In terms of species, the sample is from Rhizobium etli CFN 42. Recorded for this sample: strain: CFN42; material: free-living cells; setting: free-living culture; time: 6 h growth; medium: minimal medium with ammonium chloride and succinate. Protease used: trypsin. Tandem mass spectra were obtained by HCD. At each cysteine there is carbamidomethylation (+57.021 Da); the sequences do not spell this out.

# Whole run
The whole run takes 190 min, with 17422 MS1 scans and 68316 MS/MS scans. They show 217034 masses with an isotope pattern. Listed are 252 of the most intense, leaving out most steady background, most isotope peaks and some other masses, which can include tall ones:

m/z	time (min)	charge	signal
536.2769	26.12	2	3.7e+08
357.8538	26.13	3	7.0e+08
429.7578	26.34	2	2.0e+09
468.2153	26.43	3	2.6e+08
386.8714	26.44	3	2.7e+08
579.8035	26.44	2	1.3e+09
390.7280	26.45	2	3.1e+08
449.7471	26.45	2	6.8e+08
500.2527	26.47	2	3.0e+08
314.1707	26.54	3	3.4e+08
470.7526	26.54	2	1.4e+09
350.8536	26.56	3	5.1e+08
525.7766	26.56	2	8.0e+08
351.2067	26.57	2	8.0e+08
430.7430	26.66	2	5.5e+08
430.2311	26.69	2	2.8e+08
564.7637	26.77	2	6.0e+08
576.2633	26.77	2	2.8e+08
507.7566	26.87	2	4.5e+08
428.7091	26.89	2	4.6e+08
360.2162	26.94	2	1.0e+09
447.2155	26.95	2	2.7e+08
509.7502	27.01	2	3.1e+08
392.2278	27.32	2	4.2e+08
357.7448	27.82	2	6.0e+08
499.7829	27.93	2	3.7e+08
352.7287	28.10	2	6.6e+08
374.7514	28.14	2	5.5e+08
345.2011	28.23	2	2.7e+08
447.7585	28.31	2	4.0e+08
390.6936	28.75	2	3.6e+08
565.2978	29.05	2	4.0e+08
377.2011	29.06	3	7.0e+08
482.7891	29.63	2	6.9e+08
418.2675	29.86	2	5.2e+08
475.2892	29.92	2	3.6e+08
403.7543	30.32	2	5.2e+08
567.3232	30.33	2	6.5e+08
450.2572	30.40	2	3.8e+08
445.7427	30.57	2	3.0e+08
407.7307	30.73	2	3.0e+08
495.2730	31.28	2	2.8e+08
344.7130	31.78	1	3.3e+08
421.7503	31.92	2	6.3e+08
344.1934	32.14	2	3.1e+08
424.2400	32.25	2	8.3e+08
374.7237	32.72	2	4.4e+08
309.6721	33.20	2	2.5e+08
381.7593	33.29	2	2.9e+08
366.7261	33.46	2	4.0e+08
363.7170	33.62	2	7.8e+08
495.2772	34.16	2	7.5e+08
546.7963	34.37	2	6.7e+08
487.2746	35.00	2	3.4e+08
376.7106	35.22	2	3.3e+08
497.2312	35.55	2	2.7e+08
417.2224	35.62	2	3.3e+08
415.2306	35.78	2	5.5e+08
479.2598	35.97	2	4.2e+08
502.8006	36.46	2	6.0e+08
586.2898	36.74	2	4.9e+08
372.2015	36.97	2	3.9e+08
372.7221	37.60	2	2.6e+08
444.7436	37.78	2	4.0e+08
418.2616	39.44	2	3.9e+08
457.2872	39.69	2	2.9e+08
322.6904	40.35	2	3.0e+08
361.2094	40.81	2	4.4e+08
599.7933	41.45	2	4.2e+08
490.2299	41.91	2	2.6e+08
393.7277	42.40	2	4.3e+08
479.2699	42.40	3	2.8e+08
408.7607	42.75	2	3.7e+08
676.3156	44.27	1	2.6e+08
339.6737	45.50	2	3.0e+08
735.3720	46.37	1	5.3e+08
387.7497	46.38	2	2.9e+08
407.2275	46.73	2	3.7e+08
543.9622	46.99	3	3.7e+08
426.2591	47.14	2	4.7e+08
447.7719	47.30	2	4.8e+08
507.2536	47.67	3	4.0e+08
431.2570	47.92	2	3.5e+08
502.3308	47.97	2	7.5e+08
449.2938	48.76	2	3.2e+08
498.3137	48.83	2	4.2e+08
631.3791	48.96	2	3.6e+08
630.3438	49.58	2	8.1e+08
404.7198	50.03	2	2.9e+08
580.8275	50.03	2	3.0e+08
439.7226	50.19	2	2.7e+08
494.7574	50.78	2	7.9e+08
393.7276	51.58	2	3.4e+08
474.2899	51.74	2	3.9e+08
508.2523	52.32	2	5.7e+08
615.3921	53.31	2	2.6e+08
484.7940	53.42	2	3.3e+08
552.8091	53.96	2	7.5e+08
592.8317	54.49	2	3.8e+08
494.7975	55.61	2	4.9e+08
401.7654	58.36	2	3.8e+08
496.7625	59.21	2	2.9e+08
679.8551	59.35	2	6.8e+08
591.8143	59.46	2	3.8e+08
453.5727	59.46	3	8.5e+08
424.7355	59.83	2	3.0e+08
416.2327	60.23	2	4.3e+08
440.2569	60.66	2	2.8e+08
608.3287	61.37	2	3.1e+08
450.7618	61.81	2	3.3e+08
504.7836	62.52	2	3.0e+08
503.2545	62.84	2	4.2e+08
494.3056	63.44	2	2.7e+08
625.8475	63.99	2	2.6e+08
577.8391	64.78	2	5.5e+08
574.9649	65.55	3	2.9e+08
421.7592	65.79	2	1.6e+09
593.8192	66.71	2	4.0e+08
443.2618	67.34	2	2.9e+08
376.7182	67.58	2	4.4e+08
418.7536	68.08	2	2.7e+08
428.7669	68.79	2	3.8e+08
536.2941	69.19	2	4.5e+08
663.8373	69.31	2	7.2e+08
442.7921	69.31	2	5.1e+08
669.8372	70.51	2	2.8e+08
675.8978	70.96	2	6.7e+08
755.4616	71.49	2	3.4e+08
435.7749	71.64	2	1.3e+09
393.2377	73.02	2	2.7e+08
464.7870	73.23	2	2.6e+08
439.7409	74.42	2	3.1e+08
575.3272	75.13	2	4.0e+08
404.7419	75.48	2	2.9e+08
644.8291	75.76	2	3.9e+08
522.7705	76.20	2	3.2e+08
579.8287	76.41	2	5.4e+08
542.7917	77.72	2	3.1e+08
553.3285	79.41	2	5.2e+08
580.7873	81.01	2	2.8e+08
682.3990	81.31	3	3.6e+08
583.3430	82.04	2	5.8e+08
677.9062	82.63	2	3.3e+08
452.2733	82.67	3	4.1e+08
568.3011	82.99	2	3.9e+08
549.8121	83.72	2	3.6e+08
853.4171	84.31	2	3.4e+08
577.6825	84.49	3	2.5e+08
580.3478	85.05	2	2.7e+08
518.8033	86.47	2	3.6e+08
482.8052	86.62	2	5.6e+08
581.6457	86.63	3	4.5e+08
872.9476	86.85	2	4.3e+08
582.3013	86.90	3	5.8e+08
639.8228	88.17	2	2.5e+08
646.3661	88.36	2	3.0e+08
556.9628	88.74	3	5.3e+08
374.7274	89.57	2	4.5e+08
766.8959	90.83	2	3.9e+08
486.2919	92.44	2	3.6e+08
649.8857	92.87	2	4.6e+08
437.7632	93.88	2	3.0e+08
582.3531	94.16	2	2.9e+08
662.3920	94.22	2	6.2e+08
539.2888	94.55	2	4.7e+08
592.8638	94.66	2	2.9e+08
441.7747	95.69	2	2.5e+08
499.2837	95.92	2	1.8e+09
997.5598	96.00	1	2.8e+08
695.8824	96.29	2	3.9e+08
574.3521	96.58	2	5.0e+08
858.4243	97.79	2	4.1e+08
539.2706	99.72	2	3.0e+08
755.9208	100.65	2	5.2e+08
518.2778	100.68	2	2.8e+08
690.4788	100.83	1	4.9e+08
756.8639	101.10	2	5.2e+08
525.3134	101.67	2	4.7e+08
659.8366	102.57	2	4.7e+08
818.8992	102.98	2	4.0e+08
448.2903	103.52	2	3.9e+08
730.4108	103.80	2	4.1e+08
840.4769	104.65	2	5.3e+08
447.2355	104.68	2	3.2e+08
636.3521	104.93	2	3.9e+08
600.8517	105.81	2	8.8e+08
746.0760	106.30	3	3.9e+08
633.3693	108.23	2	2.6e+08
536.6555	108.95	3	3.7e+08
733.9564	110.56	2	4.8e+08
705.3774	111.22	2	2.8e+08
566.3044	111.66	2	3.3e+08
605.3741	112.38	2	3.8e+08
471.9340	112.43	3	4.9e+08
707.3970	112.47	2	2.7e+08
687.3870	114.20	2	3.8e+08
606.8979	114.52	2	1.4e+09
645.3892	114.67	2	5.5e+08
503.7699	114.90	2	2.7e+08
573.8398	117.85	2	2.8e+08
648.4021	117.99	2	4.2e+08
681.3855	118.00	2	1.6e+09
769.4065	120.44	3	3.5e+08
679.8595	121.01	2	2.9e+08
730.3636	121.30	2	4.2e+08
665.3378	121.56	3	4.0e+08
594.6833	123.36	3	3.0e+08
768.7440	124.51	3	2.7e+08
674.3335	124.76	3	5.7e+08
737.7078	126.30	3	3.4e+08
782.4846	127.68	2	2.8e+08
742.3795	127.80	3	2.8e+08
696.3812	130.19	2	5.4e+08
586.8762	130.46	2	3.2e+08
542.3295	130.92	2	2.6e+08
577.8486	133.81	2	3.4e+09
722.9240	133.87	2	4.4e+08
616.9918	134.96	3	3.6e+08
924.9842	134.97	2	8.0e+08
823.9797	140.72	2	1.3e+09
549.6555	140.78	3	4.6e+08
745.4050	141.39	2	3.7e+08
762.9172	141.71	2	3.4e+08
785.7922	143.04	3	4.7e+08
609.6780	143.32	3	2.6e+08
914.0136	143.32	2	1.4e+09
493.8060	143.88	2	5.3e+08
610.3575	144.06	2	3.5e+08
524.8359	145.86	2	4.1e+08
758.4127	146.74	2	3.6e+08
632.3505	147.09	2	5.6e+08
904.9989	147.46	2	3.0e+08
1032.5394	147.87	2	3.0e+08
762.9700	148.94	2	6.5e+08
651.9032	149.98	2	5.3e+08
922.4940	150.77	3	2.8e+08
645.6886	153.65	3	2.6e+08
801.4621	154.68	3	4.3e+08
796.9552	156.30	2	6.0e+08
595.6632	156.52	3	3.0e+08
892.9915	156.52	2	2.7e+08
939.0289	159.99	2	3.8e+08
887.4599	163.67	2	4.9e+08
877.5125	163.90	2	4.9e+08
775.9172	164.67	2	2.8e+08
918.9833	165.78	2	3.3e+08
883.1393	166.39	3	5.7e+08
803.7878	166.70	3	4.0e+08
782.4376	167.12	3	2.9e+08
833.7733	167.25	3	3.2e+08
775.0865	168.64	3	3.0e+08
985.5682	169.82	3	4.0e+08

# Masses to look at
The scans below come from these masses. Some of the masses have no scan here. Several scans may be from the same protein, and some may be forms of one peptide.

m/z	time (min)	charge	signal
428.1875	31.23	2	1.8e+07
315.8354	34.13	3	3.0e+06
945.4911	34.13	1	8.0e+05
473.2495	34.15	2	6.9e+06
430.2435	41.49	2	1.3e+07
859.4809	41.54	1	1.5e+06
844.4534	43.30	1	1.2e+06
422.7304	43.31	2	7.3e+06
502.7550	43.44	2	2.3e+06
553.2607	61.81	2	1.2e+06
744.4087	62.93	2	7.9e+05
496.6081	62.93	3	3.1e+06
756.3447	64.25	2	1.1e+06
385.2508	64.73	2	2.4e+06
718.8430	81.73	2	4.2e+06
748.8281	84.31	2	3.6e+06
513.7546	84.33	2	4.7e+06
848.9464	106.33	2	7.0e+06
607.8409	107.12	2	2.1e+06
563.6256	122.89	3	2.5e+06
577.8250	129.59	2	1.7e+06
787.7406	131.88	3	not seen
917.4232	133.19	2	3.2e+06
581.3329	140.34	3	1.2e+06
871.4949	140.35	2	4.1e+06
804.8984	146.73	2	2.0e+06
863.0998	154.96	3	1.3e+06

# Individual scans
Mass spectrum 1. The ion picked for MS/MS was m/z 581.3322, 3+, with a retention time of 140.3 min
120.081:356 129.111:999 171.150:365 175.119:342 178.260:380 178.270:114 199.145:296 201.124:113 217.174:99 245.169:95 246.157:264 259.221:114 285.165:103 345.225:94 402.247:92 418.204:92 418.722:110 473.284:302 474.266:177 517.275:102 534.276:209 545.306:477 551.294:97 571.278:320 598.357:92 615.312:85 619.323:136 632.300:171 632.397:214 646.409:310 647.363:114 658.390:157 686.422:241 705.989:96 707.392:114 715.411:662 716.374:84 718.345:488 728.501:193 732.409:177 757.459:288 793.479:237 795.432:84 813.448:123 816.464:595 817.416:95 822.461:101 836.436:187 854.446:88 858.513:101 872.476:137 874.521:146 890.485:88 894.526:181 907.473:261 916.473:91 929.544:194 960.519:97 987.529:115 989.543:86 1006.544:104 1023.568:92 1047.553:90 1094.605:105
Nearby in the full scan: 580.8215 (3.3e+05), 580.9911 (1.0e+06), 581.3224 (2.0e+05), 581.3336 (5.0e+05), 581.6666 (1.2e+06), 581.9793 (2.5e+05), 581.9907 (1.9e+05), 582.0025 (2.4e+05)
Peak identities: 715.41 -> y7; 816.46 -> y8; 545.31 -> y5; 171.15 -> a2; 175.12 -> y1; 199.15 -> b2; 246.16 -> y2; 929.54 -> y9; 474.27 -> y4; 658.39 -> y6; 813.45 -> b9; 345.23 -> y3; 598.36 -> b7; 795.43 -> b9-18
Call: VVLTGGASQLTGLAEVAR
Probability correct: 99%
Competing matches: -

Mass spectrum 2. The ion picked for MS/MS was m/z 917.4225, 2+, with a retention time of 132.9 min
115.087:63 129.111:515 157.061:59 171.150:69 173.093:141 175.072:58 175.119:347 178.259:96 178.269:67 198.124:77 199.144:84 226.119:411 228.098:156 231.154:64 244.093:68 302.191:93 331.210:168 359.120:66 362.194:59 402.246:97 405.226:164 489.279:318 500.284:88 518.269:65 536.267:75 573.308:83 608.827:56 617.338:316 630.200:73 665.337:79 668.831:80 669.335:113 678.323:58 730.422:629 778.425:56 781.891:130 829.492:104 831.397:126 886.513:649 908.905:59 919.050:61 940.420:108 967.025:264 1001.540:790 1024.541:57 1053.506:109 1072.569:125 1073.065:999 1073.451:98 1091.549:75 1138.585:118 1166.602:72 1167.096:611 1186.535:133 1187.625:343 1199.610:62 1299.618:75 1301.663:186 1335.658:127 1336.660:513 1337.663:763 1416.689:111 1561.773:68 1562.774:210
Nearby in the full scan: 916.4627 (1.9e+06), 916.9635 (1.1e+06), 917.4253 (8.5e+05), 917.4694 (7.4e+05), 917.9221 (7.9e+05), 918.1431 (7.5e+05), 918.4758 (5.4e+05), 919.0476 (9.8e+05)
Peak identities: 1001.54 -> y10; 886.51 -> y9; 730.42 -> y7; 175.12 -> y1; 1187.63 -> y11; 489.28 -> y5; 617.34 -> y6; 1301.66 -> y12; 331.21 -> y3; 228.10 -> b3-18; 1416.69 -> y13; 829.49 -> y8; 402.25 -> y4; 630.20 -> b7-17; 244.09 -> AGD internal; 359.12 -> AGDD internal; 908.91 -> prec-17^2; 157.06 -> b2-18; 175.07 -> b2
Call: SSAGDDNWDGVLQSAGVR
Probability correct: 99%
Competing matches: -

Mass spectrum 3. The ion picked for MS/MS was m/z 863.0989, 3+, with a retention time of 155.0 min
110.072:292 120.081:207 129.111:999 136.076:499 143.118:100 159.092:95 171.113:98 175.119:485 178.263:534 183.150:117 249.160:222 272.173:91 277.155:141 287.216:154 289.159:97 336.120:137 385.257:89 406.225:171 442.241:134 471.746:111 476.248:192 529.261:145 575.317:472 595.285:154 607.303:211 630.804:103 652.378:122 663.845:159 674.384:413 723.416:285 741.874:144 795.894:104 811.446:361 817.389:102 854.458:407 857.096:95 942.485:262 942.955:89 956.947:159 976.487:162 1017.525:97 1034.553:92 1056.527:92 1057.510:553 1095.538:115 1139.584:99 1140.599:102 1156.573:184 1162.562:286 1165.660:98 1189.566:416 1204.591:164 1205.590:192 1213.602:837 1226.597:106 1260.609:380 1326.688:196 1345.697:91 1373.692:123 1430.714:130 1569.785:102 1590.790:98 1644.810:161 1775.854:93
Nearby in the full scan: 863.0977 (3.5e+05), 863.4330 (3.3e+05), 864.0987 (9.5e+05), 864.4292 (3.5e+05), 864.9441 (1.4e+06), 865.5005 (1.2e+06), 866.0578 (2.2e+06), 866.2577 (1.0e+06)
Peak identities: 1213.60 -> y11; 1057.51 -> y9; 136.08 -> imm(Y); 175.12 -> y1; 575.32 -> y5; 1189.57 -> b11; 674.38 -> y6; 854.46 -> b8; 1260.61 -> b12; 811.45 -> y7; 110.07 -> imm(H); 723.42 -> b7; 942.49 -> y8; 607.30 -> y11^2; 1326.69 -> y12; 476.25 -> y4; 1156.57 -> y10; 406.23 -> y7^2; 1644.81 -> b16; 663.85 -> y12^2; 595.29 -> b11^2; 529.26 -> y9^2; 336.12 -> YGD internal; 442.24 -> b4; 1430.71 -> b14; 1373.69 -> b13; 652.38 -> b6; 471.75 -> y8^2; 630.80 -> b12^2; 1569.79 -> y15; 143.12 -> a2; 171.11 -> b2; 1017.53 -> b9; 857.10 -> prec-17^3; 1775.85 -> b17; 1056.53 -> b10-18; 1345.70 -> a13
Call: GIRDPLAMYGDALGVDMHVVTAER isolated at M+1
Probability correct: 99%
Competing matches: -

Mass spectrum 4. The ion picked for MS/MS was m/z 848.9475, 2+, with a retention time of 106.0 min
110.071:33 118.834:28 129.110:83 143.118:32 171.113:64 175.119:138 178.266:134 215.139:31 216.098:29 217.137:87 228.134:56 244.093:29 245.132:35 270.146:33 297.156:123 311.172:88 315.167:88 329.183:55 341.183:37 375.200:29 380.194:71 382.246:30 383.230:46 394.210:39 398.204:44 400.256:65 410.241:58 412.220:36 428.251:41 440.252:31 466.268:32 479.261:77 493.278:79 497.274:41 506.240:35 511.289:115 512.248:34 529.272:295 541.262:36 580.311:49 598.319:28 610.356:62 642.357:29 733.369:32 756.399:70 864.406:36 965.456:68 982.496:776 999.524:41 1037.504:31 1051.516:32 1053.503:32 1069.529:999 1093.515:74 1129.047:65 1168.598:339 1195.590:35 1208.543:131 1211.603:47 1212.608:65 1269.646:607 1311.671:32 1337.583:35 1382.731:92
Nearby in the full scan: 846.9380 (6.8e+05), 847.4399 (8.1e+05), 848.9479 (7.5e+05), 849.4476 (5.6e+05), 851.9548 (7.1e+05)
Peak identities: 1069.53 -> y10; 982.50 -> y9; 1269.65 -> y12; 529.27 -> y5; 175.12 -> y1; 297.16 -> b4-18; 511.29 -> b6-18; 1382.73 -> y13; 315.17 -> b4; 756.40 -> y7; 400.26 -> a5; 171.11 -> b2; 610.36 -> b7-18; 410.24 -> b5-18; 228.13 -> b3; 329.18 -> AGSI internal; 428.25 -> b5; 512.25 -> y5-17; 1051.52 -> y10-18; 143.12 -> a2; 215.14 -> IT internal; 244.09 -> EN internal; 375.20 -> y3; 216.10 -> AGS internal; 642.36 -> y6
Call: VAGSITVSPENIPGAER
Probability correct: 99%
Competing matches: -

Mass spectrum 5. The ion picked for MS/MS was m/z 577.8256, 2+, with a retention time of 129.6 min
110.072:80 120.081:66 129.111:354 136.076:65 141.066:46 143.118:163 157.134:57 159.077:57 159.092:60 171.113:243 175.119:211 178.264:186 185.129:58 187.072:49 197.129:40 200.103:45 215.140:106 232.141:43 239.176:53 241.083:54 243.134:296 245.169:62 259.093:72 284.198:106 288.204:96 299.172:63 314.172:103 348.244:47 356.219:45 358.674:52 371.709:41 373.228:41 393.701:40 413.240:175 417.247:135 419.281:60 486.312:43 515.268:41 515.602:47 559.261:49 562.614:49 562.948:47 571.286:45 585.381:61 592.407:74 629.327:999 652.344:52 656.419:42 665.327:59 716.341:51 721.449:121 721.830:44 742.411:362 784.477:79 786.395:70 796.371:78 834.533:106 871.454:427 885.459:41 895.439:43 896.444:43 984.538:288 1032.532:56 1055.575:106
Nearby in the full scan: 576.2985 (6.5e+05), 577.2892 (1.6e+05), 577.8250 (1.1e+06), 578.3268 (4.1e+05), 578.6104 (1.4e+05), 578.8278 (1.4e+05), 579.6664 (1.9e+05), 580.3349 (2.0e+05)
Peak identities: 629.33 -> y5; 871.45 -> y7; 742.41 -> y6; 243.13 -> LE internal; 984.54 -> y8; 171.11 -> b2; 175.12 -> y1; 413.24 -> b4; 143.12 -> a2; 417.25 -> y3; 215.14 -> LE-28 internal; 1055.58 -> y9; 284.20 -> b3; 314.17 -> ALE internal; 185.13 -> AL internal; 157.13 -> AL-28 internal; 356.22 -> LEI internal; 371.71 -> y6^2
Call: VALEIPDIER
Probability correct: 99%
Competing matches: -

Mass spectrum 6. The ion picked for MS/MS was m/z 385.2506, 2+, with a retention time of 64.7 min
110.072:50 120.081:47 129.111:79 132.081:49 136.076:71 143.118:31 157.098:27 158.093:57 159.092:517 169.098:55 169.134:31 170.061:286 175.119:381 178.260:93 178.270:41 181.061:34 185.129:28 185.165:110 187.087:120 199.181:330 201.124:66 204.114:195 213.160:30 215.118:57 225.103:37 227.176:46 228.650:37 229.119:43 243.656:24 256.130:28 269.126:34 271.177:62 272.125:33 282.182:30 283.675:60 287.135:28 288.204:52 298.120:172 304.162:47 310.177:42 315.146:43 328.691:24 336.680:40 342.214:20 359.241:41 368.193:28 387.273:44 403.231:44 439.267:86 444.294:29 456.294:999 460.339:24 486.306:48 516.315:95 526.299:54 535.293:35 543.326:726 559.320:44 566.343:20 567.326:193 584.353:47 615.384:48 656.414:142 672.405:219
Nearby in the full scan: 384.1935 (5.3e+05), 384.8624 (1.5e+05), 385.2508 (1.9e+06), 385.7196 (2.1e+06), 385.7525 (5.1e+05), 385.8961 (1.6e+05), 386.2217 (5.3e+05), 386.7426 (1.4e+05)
Peak identities: 543.33 -> y5; 175.12 -> y1; 199.18 -> a2; 656.41 -> y6; 271.18 -> y2-17; 158.09 -> y1-17; 526.30 -> y5-17; 288.20 -> y2; 486.31 -> y4; 227.18 -> b2; 256.13 -> GPT internal; 243.66 -> y4^2
Call: IIGPTIR
Probability correct: 80%
Competing matches: -

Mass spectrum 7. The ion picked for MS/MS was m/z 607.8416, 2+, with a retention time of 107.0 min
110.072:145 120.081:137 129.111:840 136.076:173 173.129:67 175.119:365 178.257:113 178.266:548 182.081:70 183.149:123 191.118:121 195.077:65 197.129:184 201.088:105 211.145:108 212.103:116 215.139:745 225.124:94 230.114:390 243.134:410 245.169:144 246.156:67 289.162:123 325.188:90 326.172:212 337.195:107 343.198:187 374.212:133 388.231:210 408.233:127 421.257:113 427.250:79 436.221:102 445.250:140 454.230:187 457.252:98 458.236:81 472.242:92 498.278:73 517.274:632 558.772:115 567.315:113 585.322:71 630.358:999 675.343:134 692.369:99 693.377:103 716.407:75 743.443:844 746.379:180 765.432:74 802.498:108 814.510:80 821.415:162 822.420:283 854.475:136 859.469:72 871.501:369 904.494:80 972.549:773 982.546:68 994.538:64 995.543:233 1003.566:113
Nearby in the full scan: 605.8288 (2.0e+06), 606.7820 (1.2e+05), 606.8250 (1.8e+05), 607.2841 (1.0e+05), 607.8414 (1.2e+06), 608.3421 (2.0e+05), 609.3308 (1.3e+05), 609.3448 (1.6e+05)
Peak identities: 630.36 -> y5; 743.44 -> y6; 972.55 -> y8; 215.14 -> a2; 517.27 -> y4; 243.13 -> b2; 230.11 -> TQ internal; 871.50 -> y7; 175.12 -> y1; 326.17 -> b3-18; 388.23 -> y3; 343.20 -> ITQ internal; 454.23 -> b4-18; 854.48 -> y7-17; 289.16 -> y2; 212.10 -> TQ-18 internal; 567.32 -> b5-18; 225.12 -> b2-18; 472.24 -> b4; 325.19 -> ITQ-18 internal; 427.25 -> y7-18^2; 585.32 -> b5
Call: EITQLIEVNR
Probability correct: 99%
Competing matches: -

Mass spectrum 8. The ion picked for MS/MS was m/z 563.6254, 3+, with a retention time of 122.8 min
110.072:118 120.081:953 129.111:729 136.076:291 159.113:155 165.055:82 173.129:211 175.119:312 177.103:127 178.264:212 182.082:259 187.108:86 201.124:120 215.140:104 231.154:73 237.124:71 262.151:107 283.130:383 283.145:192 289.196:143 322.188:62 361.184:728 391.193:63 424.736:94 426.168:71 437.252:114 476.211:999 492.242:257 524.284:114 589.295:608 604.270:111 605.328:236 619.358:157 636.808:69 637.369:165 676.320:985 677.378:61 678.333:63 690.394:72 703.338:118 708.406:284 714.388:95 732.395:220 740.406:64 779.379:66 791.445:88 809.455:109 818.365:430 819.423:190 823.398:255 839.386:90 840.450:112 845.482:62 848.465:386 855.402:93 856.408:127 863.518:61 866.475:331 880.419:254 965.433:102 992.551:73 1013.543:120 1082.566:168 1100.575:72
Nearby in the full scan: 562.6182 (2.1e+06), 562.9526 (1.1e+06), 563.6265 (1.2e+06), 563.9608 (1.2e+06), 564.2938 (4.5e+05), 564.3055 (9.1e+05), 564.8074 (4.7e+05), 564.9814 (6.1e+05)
Peak identities: 476.21 -> y4; 120.08 -> imm(F); 361.18 -> y3; 589.30 -> y5; 848.47 -> b9-18; 866.48 -> b9; 175.12 -> y1; 708.41 -> b7; 823.40 -> y7; 880.42 -> y8; 173.13 -> SL-28 internal; 1082.57 -> b11-18; 637.37 -> b6; 619.36 -> b6-18; 159.11 -> a2; 201.12 -> SL internal; 1013.54 -> b10; 110.07 -> imm(H); 524.28 -> b5; 437.25 -> b4; 809.46 -> b8; 424.74 -> b9-18^2; 791.45 -> b8-18; 187.11 -> b2; 1100.58 -> b11; 690.39 -> b7-18
Call: SVLHSLATGFSLDGER
Probability correct: 99%
Competing matches: -

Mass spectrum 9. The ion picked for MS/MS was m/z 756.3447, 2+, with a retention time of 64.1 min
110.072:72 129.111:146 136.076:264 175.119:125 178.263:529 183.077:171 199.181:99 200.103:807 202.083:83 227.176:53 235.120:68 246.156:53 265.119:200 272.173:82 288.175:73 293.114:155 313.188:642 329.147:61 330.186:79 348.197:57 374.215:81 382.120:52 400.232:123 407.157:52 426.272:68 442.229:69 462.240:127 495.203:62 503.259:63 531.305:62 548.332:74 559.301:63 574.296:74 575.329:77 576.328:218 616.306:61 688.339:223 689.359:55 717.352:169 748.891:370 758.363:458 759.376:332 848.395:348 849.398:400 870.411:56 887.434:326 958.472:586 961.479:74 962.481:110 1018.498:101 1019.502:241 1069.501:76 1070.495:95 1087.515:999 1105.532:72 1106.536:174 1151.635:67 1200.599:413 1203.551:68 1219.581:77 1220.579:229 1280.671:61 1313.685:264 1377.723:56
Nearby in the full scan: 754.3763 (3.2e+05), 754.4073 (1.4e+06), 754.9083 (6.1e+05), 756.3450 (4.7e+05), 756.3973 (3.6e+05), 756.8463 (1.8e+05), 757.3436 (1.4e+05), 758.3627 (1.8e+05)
Peak identities: 1087.52 -> y10-18; 848.40 -> y7; 136.08 -> imm(Y); 265.12 -> a2; 717.35 -> y6; 293.11 -> b2; 175.12 -> y1; 400.23 -> y3; 1018.50 -> y9; 272.17 -> y2; 1219.58 -> y11; 961.48 -> y8; 1105.53 -> y10; 616.31 -> y5; 407.16 -> b3
Call: YENSGIMTTDQPR
Probability correct: 99%
Competing matches: -
Probable second peptide in the scan: AQLIEAQANAEQAR, charge 2, m/z 756.89; its peaks: 200.10 -> b2; 246.16 -> y2; 313.19 -> b3; 374.22 -> y3; 426.27 -> b4; 503.26 -> y4; 574.30 -> y5; 688.34 -> y6; 759.38 -> y7; 887.43 -> y8; 958.47 -> y9; 1200.60 -> y11; 1313.69 -> y12

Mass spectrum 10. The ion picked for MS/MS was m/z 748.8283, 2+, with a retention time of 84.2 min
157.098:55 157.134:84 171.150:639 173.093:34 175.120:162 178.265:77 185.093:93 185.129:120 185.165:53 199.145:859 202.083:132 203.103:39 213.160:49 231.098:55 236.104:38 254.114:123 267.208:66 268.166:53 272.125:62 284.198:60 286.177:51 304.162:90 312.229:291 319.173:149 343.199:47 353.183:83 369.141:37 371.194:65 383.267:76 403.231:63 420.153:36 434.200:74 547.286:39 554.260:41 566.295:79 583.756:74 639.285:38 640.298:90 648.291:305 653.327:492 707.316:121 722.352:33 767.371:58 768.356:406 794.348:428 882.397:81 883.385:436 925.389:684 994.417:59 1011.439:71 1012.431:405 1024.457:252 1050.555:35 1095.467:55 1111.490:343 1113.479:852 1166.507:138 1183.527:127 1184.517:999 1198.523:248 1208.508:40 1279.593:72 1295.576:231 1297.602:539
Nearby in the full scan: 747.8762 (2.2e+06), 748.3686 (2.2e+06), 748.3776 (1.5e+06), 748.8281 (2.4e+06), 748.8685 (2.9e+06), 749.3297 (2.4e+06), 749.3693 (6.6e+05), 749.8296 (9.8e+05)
Peak identities: 925.39 -> y8; 794.35 -> y7; 1111.49 -> y10; 648.29 -> y12^2; 1024.46 -> y9; 1198.52 -> y11; 1295.58 -> y12; 175.12 -> y1; 319.17 -> y3; 202.08 -> b2; 254.11 -> PSS-18 internal; 707.32 -> y6; 434.20 -> y4; 371.19 -> PSSV internal; 272.13 -> PSS internal; 554.26 -> b6-18; 547.29 -> y5; 639.29 -> y12-18^2; 369.14 -> b4-17
Call: SNPSSVMSCIDSGR
Probability correct: 99%
Competing matches: -
Probable second peptide in the scan: VVIATEDNSYVER, charge 2, m/z 747.88; its peaks: 199.15 -> b2; 304.16 -> y2; 312.23 -> b3; 383.27 -> b4; 403.23 -> y3; 566.30 -> y4; 653.33 -> y5; 767.37 -> y6; 882.40 -> y7; 1011.44 -> y8; 1183.53 -> y10

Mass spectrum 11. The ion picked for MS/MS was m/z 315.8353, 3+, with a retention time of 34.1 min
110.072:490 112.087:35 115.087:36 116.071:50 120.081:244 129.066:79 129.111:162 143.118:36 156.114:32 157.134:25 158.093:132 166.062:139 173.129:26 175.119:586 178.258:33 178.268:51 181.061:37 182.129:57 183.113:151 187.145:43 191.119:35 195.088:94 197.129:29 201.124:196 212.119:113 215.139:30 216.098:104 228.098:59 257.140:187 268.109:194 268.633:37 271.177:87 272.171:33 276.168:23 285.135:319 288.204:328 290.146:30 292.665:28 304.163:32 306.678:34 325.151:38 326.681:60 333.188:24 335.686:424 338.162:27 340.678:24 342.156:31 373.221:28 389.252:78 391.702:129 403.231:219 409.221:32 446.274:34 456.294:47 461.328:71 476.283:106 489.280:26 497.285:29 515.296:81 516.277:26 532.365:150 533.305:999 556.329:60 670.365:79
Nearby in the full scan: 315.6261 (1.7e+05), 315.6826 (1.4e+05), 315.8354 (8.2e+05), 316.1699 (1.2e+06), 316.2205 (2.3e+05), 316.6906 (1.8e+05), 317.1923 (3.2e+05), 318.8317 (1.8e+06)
Peak identities: 533.31 -> y5; 175.12 -> y1; 110.07 -> imm(H); 335.69 -> y6^2; 288.20 -> y2; 285.14 -> FH internal; 120.08 -> imm(F); 257.14 -> FH-28 internal; 158.09 -> y1-17; 476.28 -> y4; 195.09 -> HG internal; 271.18 -> y2-17; 515.30 -> y5-18; 129.07 -> b2; 670.37 -> y6; 389.25 -> y3; 326.68 -> y6-18^2; 187.15 -> TL-28 internal; 112.09 -> imm(R-17); 409.22 -> y7^2; 342.16 -> FHG internal; 215.14 -> TL internal; 197.13 -> TL-18 internal; 516.28 -> y5-17
Call: GAFHGSTLR
Probability correct: 99%
Competing matches: -

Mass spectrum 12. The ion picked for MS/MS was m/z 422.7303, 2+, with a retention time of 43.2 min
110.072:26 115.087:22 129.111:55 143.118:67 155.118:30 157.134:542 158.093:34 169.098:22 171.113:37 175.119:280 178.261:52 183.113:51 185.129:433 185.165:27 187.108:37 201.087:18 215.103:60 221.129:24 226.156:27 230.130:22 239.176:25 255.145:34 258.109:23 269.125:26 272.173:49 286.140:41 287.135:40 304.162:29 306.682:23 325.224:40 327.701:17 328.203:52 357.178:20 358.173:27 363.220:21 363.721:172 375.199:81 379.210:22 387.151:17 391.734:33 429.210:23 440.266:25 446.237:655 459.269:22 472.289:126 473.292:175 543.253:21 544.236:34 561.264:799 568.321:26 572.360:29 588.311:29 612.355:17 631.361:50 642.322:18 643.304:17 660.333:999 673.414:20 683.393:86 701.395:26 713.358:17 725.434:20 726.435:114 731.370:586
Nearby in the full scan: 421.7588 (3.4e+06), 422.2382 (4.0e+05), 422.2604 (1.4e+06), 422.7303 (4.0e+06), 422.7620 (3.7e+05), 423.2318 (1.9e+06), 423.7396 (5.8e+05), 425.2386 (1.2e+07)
Peak identities: 660.33 -> y6; 561.26 -> y5; 446.24 -> y4; 731.37 -> y7; 157.13 -> a2; 185.13 -> b2; 175.12 -> y1; 375.20 -> y3; 143.12 -> AV-28 internal; 215.10 -> VD internal; 286.14 -> AVD internal; 287.14 -> y2-17; 187.11 -> VD-28 internal; 171.11 -> AV internal; 158.09 -> y1-17; 544.24 -> y5-17; 304.16 -> y2; 358.17 -> y3-17; 429.21 -> y4-17; 258.11 -> DAA internal; 543.25 -> y5-18; 357.18 -> AVDA internal; 201.09 -> AE internal; 642.32 -> y6-18; 387.15 -> DAAE internal; 713.36 -> y7-18; 643.30 -> y6-17
Call: LAVDAAER
Probability correct: 99%
Competing matches: -

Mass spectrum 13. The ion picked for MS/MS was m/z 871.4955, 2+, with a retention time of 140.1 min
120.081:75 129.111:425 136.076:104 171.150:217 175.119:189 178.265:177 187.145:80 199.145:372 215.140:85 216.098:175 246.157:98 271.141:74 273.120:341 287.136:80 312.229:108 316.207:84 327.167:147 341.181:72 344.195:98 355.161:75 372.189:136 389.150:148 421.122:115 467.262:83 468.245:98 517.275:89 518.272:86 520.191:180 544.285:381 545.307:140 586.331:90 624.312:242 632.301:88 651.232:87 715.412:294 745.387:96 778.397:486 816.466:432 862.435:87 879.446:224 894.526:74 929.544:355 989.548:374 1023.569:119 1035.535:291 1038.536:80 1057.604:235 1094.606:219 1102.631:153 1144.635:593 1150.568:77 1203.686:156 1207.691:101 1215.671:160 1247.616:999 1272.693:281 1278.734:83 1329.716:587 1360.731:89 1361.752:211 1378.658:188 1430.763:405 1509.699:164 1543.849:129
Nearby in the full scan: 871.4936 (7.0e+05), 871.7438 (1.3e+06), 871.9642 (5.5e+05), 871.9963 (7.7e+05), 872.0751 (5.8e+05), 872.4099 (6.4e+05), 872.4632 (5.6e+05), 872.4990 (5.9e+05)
Same neutral mass as scan 1, at another charge and at about the same time. The peaks in common include that scan's b2, y1, y2, y5, y7, y8 and y9.
Peak identities: 1144.64 -> y11; 1329.72 -> y14; 816.47 -> y8; 1430.76 -> y15; 199.15 -> b2; 929.54 -> y9; 715.41 -> y7; 1272.69 -> y13; 1057.60 -> y10; 171.15 -> a2; 175.12 -> y1; 1215.67 -> y12; 545.31 -> y5; 1543.85 -> y16; 312.23 -> b3; 246.16 -> y2; 287.14 -> ASQ internal
Call: VVLTGGASQLTGLAEVAR
Probability correct: 99%
Competing matches: -
Probable second peptide in the scan: TNGVLVMCEVMMPDGVTPHPSNAR, charge 3, m/z 871.41; its peaks: 216.10 -> b2; 273.12 -> b3; 372.19 -> b4; 544.29 -> y5; 778.40 -> y7; 879.45 -> y8; 1035.54 -> y10; 1150.57 -> y11; 1247.62 -> y12; 1378.66 -> y13; 1509.70 -> y14

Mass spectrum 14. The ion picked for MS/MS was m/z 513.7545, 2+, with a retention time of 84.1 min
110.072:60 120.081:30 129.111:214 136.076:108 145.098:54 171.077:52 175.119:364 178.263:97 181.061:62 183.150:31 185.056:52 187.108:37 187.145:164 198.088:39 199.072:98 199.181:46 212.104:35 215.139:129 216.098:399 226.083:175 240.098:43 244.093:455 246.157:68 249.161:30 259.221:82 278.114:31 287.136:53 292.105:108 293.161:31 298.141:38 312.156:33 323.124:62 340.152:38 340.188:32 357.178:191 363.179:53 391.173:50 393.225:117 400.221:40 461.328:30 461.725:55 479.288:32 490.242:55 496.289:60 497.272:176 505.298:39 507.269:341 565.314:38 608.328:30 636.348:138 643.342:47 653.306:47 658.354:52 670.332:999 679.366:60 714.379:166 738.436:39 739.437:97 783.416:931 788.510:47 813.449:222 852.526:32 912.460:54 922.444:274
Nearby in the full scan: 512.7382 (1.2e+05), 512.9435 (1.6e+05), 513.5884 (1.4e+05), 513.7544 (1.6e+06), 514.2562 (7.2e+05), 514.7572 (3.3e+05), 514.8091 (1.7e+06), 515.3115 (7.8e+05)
Peak identities: 670.33 -> y5; 783.42 -> y6; 244.09 -> b2; 216.10 -> a2; 175.12 -> y1; 507.27 -> y4; 357.18 -> b3; 226.08 -> b2-18; 393.23 -> y3; 136.08 -> imm(Y); 246.16 -> y2; 490.24 -> y4-17; 912.46 -> y7; 653.31 -> y5-17; 340.15 -> b3-17; 278.11 -> YN internal; 120.08 -> imm(F)
Call: NELYNFAR
Probability correct: 99%
Competing matches: -

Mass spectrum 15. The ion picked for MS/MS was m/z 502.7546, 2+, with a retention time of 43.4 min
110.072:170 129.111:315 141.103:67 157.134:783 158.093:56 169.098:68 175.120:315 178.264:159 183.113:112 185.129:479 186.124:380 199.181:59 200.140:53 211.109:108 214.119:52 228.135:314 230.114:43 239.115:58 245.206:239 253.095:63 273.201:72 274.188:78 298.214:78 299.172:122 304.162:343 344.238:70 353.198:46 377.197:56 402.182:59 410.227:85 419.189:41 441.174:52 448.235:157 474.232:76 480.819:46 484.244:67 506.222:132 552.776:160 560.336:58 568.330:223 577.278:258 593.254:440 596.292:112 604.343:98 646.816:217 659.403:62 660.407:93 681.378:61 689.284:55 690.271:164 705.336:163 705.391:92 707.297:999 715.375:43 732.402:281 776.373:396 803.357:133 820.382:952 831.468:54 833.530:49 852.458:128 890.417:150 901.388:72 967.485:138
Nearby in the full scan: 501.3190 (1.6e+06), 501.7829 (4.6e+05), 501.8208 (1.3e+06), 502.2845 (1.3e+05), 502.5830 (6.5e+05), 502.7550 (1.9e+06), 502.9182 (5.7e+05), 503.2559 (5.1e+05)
Peak identities: 707.30 -> y6; 820.38 -> y7; 157.13 -> a2; 185.13 -> b2; 593.25 -> y5; 304.16 -> y2; 175.12 -> y1; 228.14 -> LN internal; 690.27 -> y6-17; 803.36 -> y7-17; 506.22 -> y4; 298.21 -> b3; 402.18 -> y7-17^2; 158.09 -> y1-17; 689.28 -> y6-18; 200.14 -> LN-28 internal; 419.19 -> y3
Call: ALLNSSDER
Probability correct: 99%
Competing matches: -

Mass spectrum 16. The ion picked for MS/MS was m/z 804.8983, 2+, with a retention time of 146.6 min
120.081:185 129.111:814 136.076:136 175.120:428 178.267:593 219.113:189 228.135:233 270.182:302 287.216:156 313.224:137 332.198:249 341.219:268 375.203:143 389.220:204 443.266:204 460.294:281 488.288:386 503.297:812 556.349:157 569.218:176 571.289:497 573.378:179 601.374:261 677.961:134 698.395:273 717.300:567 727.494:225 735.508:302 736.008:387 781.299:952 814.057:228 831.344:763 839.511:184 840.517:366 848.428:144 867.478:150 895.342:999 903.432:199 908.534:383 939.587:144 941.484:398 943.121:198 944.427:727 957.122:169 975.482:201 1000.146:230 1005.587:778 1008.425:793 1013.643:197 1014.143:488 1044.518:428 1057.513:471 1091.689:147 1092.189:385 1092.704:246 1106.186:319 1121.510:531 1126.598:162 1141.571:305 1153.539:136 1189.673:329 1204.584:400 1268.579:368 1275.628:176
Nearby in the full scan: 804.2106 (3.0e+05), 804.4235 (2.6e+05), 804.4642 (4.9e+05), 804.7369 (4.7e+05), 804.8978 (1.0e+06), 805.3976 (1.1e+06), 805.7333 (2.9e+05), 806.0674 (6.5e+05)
Peak identities: 895.34 -> y7; 781.30 -> y6; 1008.43 -> y8; 831.34 -> y7-64; 944.43 -> y8-64; 717.30 -> y6-64; 1121.51 -> y9; 1057.51 -> y9-64; 175.12 -> y1; 1204.58 -> y10-64; 488.29 -> b5; 908.53 -> b9-17; 1268.58 -> y10; 270.18 -> b3; 460.29 -> a5; 341.22 -> b4; 601.37 -> b6; 332.20 -> AFL internal; 228.14 -> GVA internal; 120.08 -> imm(F); 573.38 -> a6; 569.22 -> y4; 375.20 -> GVAF internal; 313.22 -> a4
Call: LGVAFLINPDCSM[Oxidation]R
Probability correct: 99%
Competing matches: -

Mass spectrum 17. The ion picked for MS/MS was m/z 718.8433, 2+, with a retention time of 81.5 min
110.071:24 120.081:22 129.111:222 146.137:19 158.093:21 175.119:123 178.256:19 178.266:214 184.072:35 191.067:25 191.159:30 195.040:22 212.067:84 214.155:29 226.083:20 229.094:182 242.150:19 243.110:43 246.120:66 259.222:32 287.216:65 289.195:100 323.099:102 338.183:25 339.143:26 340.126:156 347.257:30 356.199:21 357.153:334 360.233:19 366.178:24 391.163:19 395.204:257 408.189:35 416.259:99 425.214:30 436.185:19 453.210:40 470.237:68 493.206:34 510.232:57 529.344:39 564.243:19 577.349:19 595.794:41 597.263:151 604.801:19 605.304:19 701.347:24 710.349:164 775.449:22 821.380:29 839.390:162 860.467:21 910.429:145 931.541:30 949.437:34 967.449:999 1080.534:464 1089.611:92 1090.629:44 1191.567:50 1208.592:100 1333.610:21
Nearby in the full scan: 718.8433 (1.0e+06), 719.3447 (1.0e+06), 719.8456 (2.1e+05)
Peak identities: 967.45 -> y9; 1080.53 -> y10; 357.15 -> b3; 395.20 -> y3; 229.09 -> b2; 710.35 -> y6; 839.39 -> y7; 340.13 -> b3-17; 597.26 -> y5; 910.43 -> y8; 175.12 -> y1; 1208.59 -> y11; 212.07 -> b2-17; 470.24 -> b4; 510.23 -> y4; 1191.57 -> y11-17; 243.11 -> NQ internal; 595.79 -> y11-18^2; 453.21 -> b4-17; 949.44 -> y9-18; 493.21 -> y4-17; 214.16 -> QL-28 internal; 821.38 -> y7-18; 339.14 -> b3-18; 338.18 -> y2; 158.09 -> y1-17; 605.30 -> y11^2 13C; 242.15 -> QL internal; 604.80 -> y11^2
Call: NNQLGAEISDGYR
Probability correct: 99%
Competing matches: -

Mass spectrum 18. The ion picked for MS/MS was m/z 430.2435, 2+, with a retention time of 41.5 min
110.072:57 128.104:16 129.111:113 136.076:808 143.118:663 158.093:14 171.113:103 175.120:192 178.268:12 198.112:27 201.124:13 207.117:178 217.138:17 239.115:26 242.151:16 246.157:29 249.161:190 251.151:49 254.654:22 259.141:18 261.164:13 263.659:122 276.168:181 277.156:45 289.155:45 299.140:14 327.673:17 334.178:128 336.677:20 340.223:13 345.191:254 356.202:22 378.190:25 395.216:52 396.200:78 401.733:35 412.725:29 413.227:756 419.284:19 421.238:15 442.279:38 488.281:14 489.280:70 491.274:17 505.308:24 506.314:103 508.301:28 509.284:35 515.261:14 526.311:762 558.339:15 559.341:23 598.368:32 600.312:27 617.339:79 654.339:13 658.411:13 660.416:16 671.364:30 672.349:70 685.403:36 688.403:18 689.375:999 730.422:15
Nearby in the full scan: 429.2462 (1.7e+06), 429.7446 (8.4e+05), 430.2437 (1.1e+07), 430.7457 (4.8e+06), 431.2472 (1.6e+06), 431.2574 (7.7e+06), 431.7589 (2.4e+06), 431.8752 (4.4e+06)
Peak identities: 689.38 -> y5; 136.08 -> imm(Y); 526.31 -> y4; 413.23 -> y3; 143.12 -> a2; 345.19 -> y5^2; 175.12 -> y1; 249.16 -> LY-28 internal; 276.17 -> y2; 334.18 -> b3; 263.66 -> y4^2; 171.11 -> b2; 396.20 -> y3-17; 672.35 -> y5-17; 110.07 -> imm(H); 395.22 -> y3-18; 251.15 -> LH internal; 277.16 -> LY internal; 509.28 -> y4-17; 401.73 -> y6^2; 671.36 -> y5-18; 508.30 -> y4-18; 239.12 -> HT internal; 254.65 -> y4-18^2; 336.68 -> y5-17^2; 259.14 -> y2-17; 421.24 -> prec-18^2; 515.26 -> YLHT internal; 158.09 -> y1-17
Call: GLYLHTR
Probability correct: 99%
Competing matches: -

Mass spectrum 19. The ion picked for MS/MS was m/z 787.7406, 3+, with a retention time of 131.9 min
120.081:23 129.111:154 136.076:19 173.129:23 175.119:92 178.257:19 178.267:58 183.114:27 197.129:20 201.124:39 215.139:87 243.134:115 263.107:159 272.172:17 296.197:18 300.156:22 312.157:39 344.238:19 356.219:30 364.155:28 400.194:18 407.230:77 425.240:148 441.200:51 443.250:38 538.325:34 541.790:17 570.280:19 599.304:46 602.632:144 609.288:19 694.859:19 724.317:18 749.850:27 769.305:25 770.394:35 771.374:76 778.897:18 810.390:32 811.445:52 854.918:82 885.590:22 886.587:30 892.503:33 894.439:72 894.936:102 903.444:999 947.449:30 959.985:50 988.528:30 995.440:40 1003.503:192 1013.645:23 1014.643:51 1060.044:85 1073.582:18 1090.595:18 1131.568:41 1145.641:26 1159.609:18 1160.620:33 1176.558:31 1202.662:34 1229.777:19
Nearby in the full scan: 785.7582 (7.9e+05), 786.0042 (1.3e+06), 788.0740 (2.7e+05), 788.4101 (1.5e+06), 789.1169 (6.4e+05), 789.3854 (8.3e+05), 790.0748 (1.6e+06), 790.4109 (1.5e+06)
Peak identities: 903.44 -> y16^2; 1003.50 -> y18^2; 425.24 -> b4-18; 243.13 -> b2; 894.94 -> y16-17^2; 175.12 -> y1; 215.14 -> a2; 1060.04 -> y19^2; 854.92 -> y15^2; 894.44 -> y16-18^2; 811.45 -> y7; 959.99 -> y17^2; 599.30 -> y10^2; 201.12 -> IS internal; 443.25 -> b4; 538.33 -> b5-18; 356.22 -> b3; 183.11 -> IS-18 internal; 749.85 -> y13^2; 173.13 -> IS-28 internal; 300.16 -> IGE internal; 197.13 -> VP internal; 609.29 -> PPIGED internal; 400.19 -> RDQ internal; 272.17 -> y2; 541.79 -> y9^2
Call: ELISIPPIGEDDRDQPSQVPR
Probability correct: 99%
Competing matches: -

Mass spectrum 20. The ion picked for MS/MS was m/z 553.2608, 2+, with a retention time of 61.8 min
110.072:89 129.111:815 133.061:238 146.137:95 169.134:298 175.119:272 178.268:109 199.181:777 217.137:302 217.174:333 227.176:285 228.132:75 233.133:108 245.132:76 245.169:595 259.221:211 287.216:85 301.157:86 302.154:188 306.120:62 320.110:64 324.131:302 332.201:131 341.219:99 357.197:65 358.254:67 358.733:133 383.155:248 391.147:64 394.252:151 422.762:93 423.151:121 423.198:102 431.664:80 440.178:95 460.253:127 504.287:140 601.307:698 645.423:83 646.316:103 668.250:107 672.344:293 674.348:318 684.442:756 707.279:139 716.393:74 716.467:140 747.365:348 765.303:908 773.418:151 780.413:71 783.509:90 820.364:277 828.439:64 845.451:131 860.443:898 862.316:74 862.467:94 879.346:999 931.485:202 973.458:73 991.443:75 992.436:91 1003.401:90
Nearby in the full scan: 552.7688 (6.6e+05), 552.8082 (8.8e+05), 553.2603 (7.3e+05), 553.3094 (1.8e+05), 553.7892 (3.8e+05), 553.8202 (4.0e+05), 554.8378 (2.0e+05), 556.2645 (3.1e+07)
Peak identities: 879.35 -> y7; 765.30 -> y6; 199.18 -> a2; 227.18 -> b2; 175.12 -> y1; 383.16 -> y6^2; 668.25 -> y5; 341.22 -> b3; 440.18 -> y7^2; 992.44 -> y8; 431.66 -> y7-17^2; 862.32 -> y7-17
Call: LINPDCSMR
Probability correct: 99%
Competing matches: -

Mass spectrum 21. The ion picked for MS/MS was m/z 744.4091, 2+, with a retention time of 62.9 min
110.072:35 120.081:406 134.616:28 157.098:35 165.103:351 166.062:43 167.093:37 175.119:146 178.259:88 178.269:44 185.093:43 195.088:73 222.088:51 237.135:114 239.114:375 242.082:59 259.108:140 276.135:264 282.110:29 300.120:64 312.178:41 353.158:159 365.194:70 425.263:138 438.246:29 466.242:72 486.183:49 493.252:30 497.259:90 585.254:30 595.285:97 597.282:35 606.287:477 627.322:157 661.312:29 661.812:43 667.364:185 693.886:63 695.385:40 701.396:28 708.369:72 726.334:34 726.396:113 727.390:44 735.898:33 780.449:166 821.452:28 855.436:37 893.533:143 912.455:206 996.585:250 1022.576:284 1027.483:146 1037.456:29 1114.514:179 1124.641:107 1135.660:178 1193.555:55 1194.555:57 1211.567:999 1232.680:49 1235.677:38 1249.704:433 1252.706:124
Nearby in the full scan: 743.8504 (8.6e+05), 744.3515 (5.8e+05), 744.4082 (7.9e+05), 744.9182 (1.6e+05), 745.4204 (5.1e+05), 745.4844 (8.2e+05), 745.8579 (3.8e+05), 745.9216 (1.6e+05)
Peak identities: 1249.70 -> y11; 239.11 -> b2; 1022.58 -> y9; 667.36 -> y6; 1135.66 -> y10; 780.45 -> y7; 353.16 -> b3; 175.12 -> y1; 893.53 -> y8; 595.29 -> b5; 497.26 -> y4; 466.24 -> b4; 708.37 -> b6; 365.19 -> HNI internal; 693.89 -> y12^2; 1232.68 -> y11-17; 110.07 -> imm(H); 735.90 -> prec-17^2; 438.25 -> a4; 821.45 -> b7
Call: THNIEIIGIGHQR
Probability correct: 99%
Competing matches: -
Probable second peptide in the scan: FQPSDGEVSDLHR, charge 2, m/z 743.85; its peaks: 276.14 -> b2; 312.18 -> y2; 425.26 -> y3; 627.32 -> y5; 726.40 -> y6; 855.44 -> y7; 912.46 -> y8; 1027.48 -> y9; 1114.51 -> y10; 1211.57 -> y11

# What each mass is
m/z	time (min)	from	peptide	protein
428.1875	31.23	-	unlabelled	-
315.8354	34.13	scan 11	GAFHGSTLR	Hypothetical conserved protein (Q2K5G3)
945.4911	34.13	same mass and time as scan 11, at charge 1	GAFHGSTLR	Hypothetical conserved protein (Q2K5G3)
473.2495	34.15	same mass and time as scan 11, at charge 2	GAFHGSTLR	Hypothetical conserved protein (Q2K5G3)
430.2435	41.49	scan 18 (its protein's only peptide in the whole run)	GLYLHTR	pssR (rests on one peptide)
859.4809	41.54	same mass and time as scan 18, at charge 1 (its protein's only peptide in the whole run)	GLYLHTR	pssR (rests on one peptide)
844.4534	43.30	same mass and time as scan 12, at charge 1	LAVDAAER	ftsA
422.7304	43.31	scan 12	LAVDAAER	ftsA
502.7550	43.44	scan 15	ALLNSSDER	ftsA
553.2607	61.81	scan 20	LINPDCSMR	Hypothetical conserved protein (Q2JZW0)
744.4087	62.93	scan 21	THNIEIIGIGHQR	ftsA
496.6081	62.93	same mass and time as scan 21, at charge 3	THNIEIIGIGHQR	ftsA
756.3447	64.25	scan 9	YENSGIMTTDQPR	flgF
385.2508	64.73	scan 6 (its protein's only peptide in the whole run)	IIGPTIR (uncertain)	Acetyltransferase protein (Q2K0J4), if the peptide is right (rests on one peptide)
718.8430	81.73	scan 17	NNQLGAEISDGYR	Hypothetical conserved protein (Q2K5G3)
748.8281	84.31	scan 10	SNPSSVMSCIDSGR	Hypothetical conserved protein (Q2K5G3)
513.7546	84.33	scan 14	NELYNFAR	Hypothetical conserved protein (Q2K5G3)
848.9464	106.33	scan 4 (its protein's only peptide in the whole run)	VAGSITVSPENIPGAER	znuA (rests on one peptide)
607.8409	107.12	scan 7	EITQLIEVNR	flgF
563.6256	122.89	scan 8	SVLHSLATGFSLDGER	ftsA
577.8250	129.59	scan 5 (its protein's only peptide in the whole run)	VALEIPDIER	Hypothetical conserved protein (Q2K1B3) (rests on one peptide)
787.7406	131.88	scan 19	ELISIPPIGEDDRDQPSQVPR	ftsA
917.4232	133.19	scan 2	SSAGDDNWDGVLQSAGVR	Hypothetical conserved protein (Q2K5G3)
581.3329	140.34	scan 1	VVLTGGASQLTGLAEVAR	ftsA
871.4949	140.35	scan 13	VVLTGGASQLTGLAEVAR	ftsA
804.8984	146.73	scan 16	LGVAFLINPDCSM[Oxidation]R	Hypothetical conserved protein (Q2JZW0)
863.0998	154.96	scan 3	GIRDPLAMYGDALGVDMHVVTAER isolated at M+1	ftsA

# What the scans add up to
- Scans 1, 3, 8, 12, 13, 15, 19 and 21: 7 peptides of Cell division protein FtsA (ftsA, Q2K6C7). These scans cover residues 55-67, 88-95, 151-190, 289-318 and 353-370 of its 443 residues.
- Scans 2, 10, 11, 14 and 17: 5 peptides of Hypothetical conserved protein (RHE_CH03157, Q2K5G3). These scans cover residues 26-43, 67-80, 134-150 and 287-299 of its 302 residues.
- Scans 7 and 9: 2 peptides of Flagellar basal-body rod protein FlgF (flgF, Q2KCG5). These scans cover residues 171-183 and 208-217 of its 244 residues.
- Scans 16 and 20: 2 peptides of Hypothetical conserved protein (RHE_PE00429, Q2JZW0). These scans cover residues 46-59 of its 139 residues.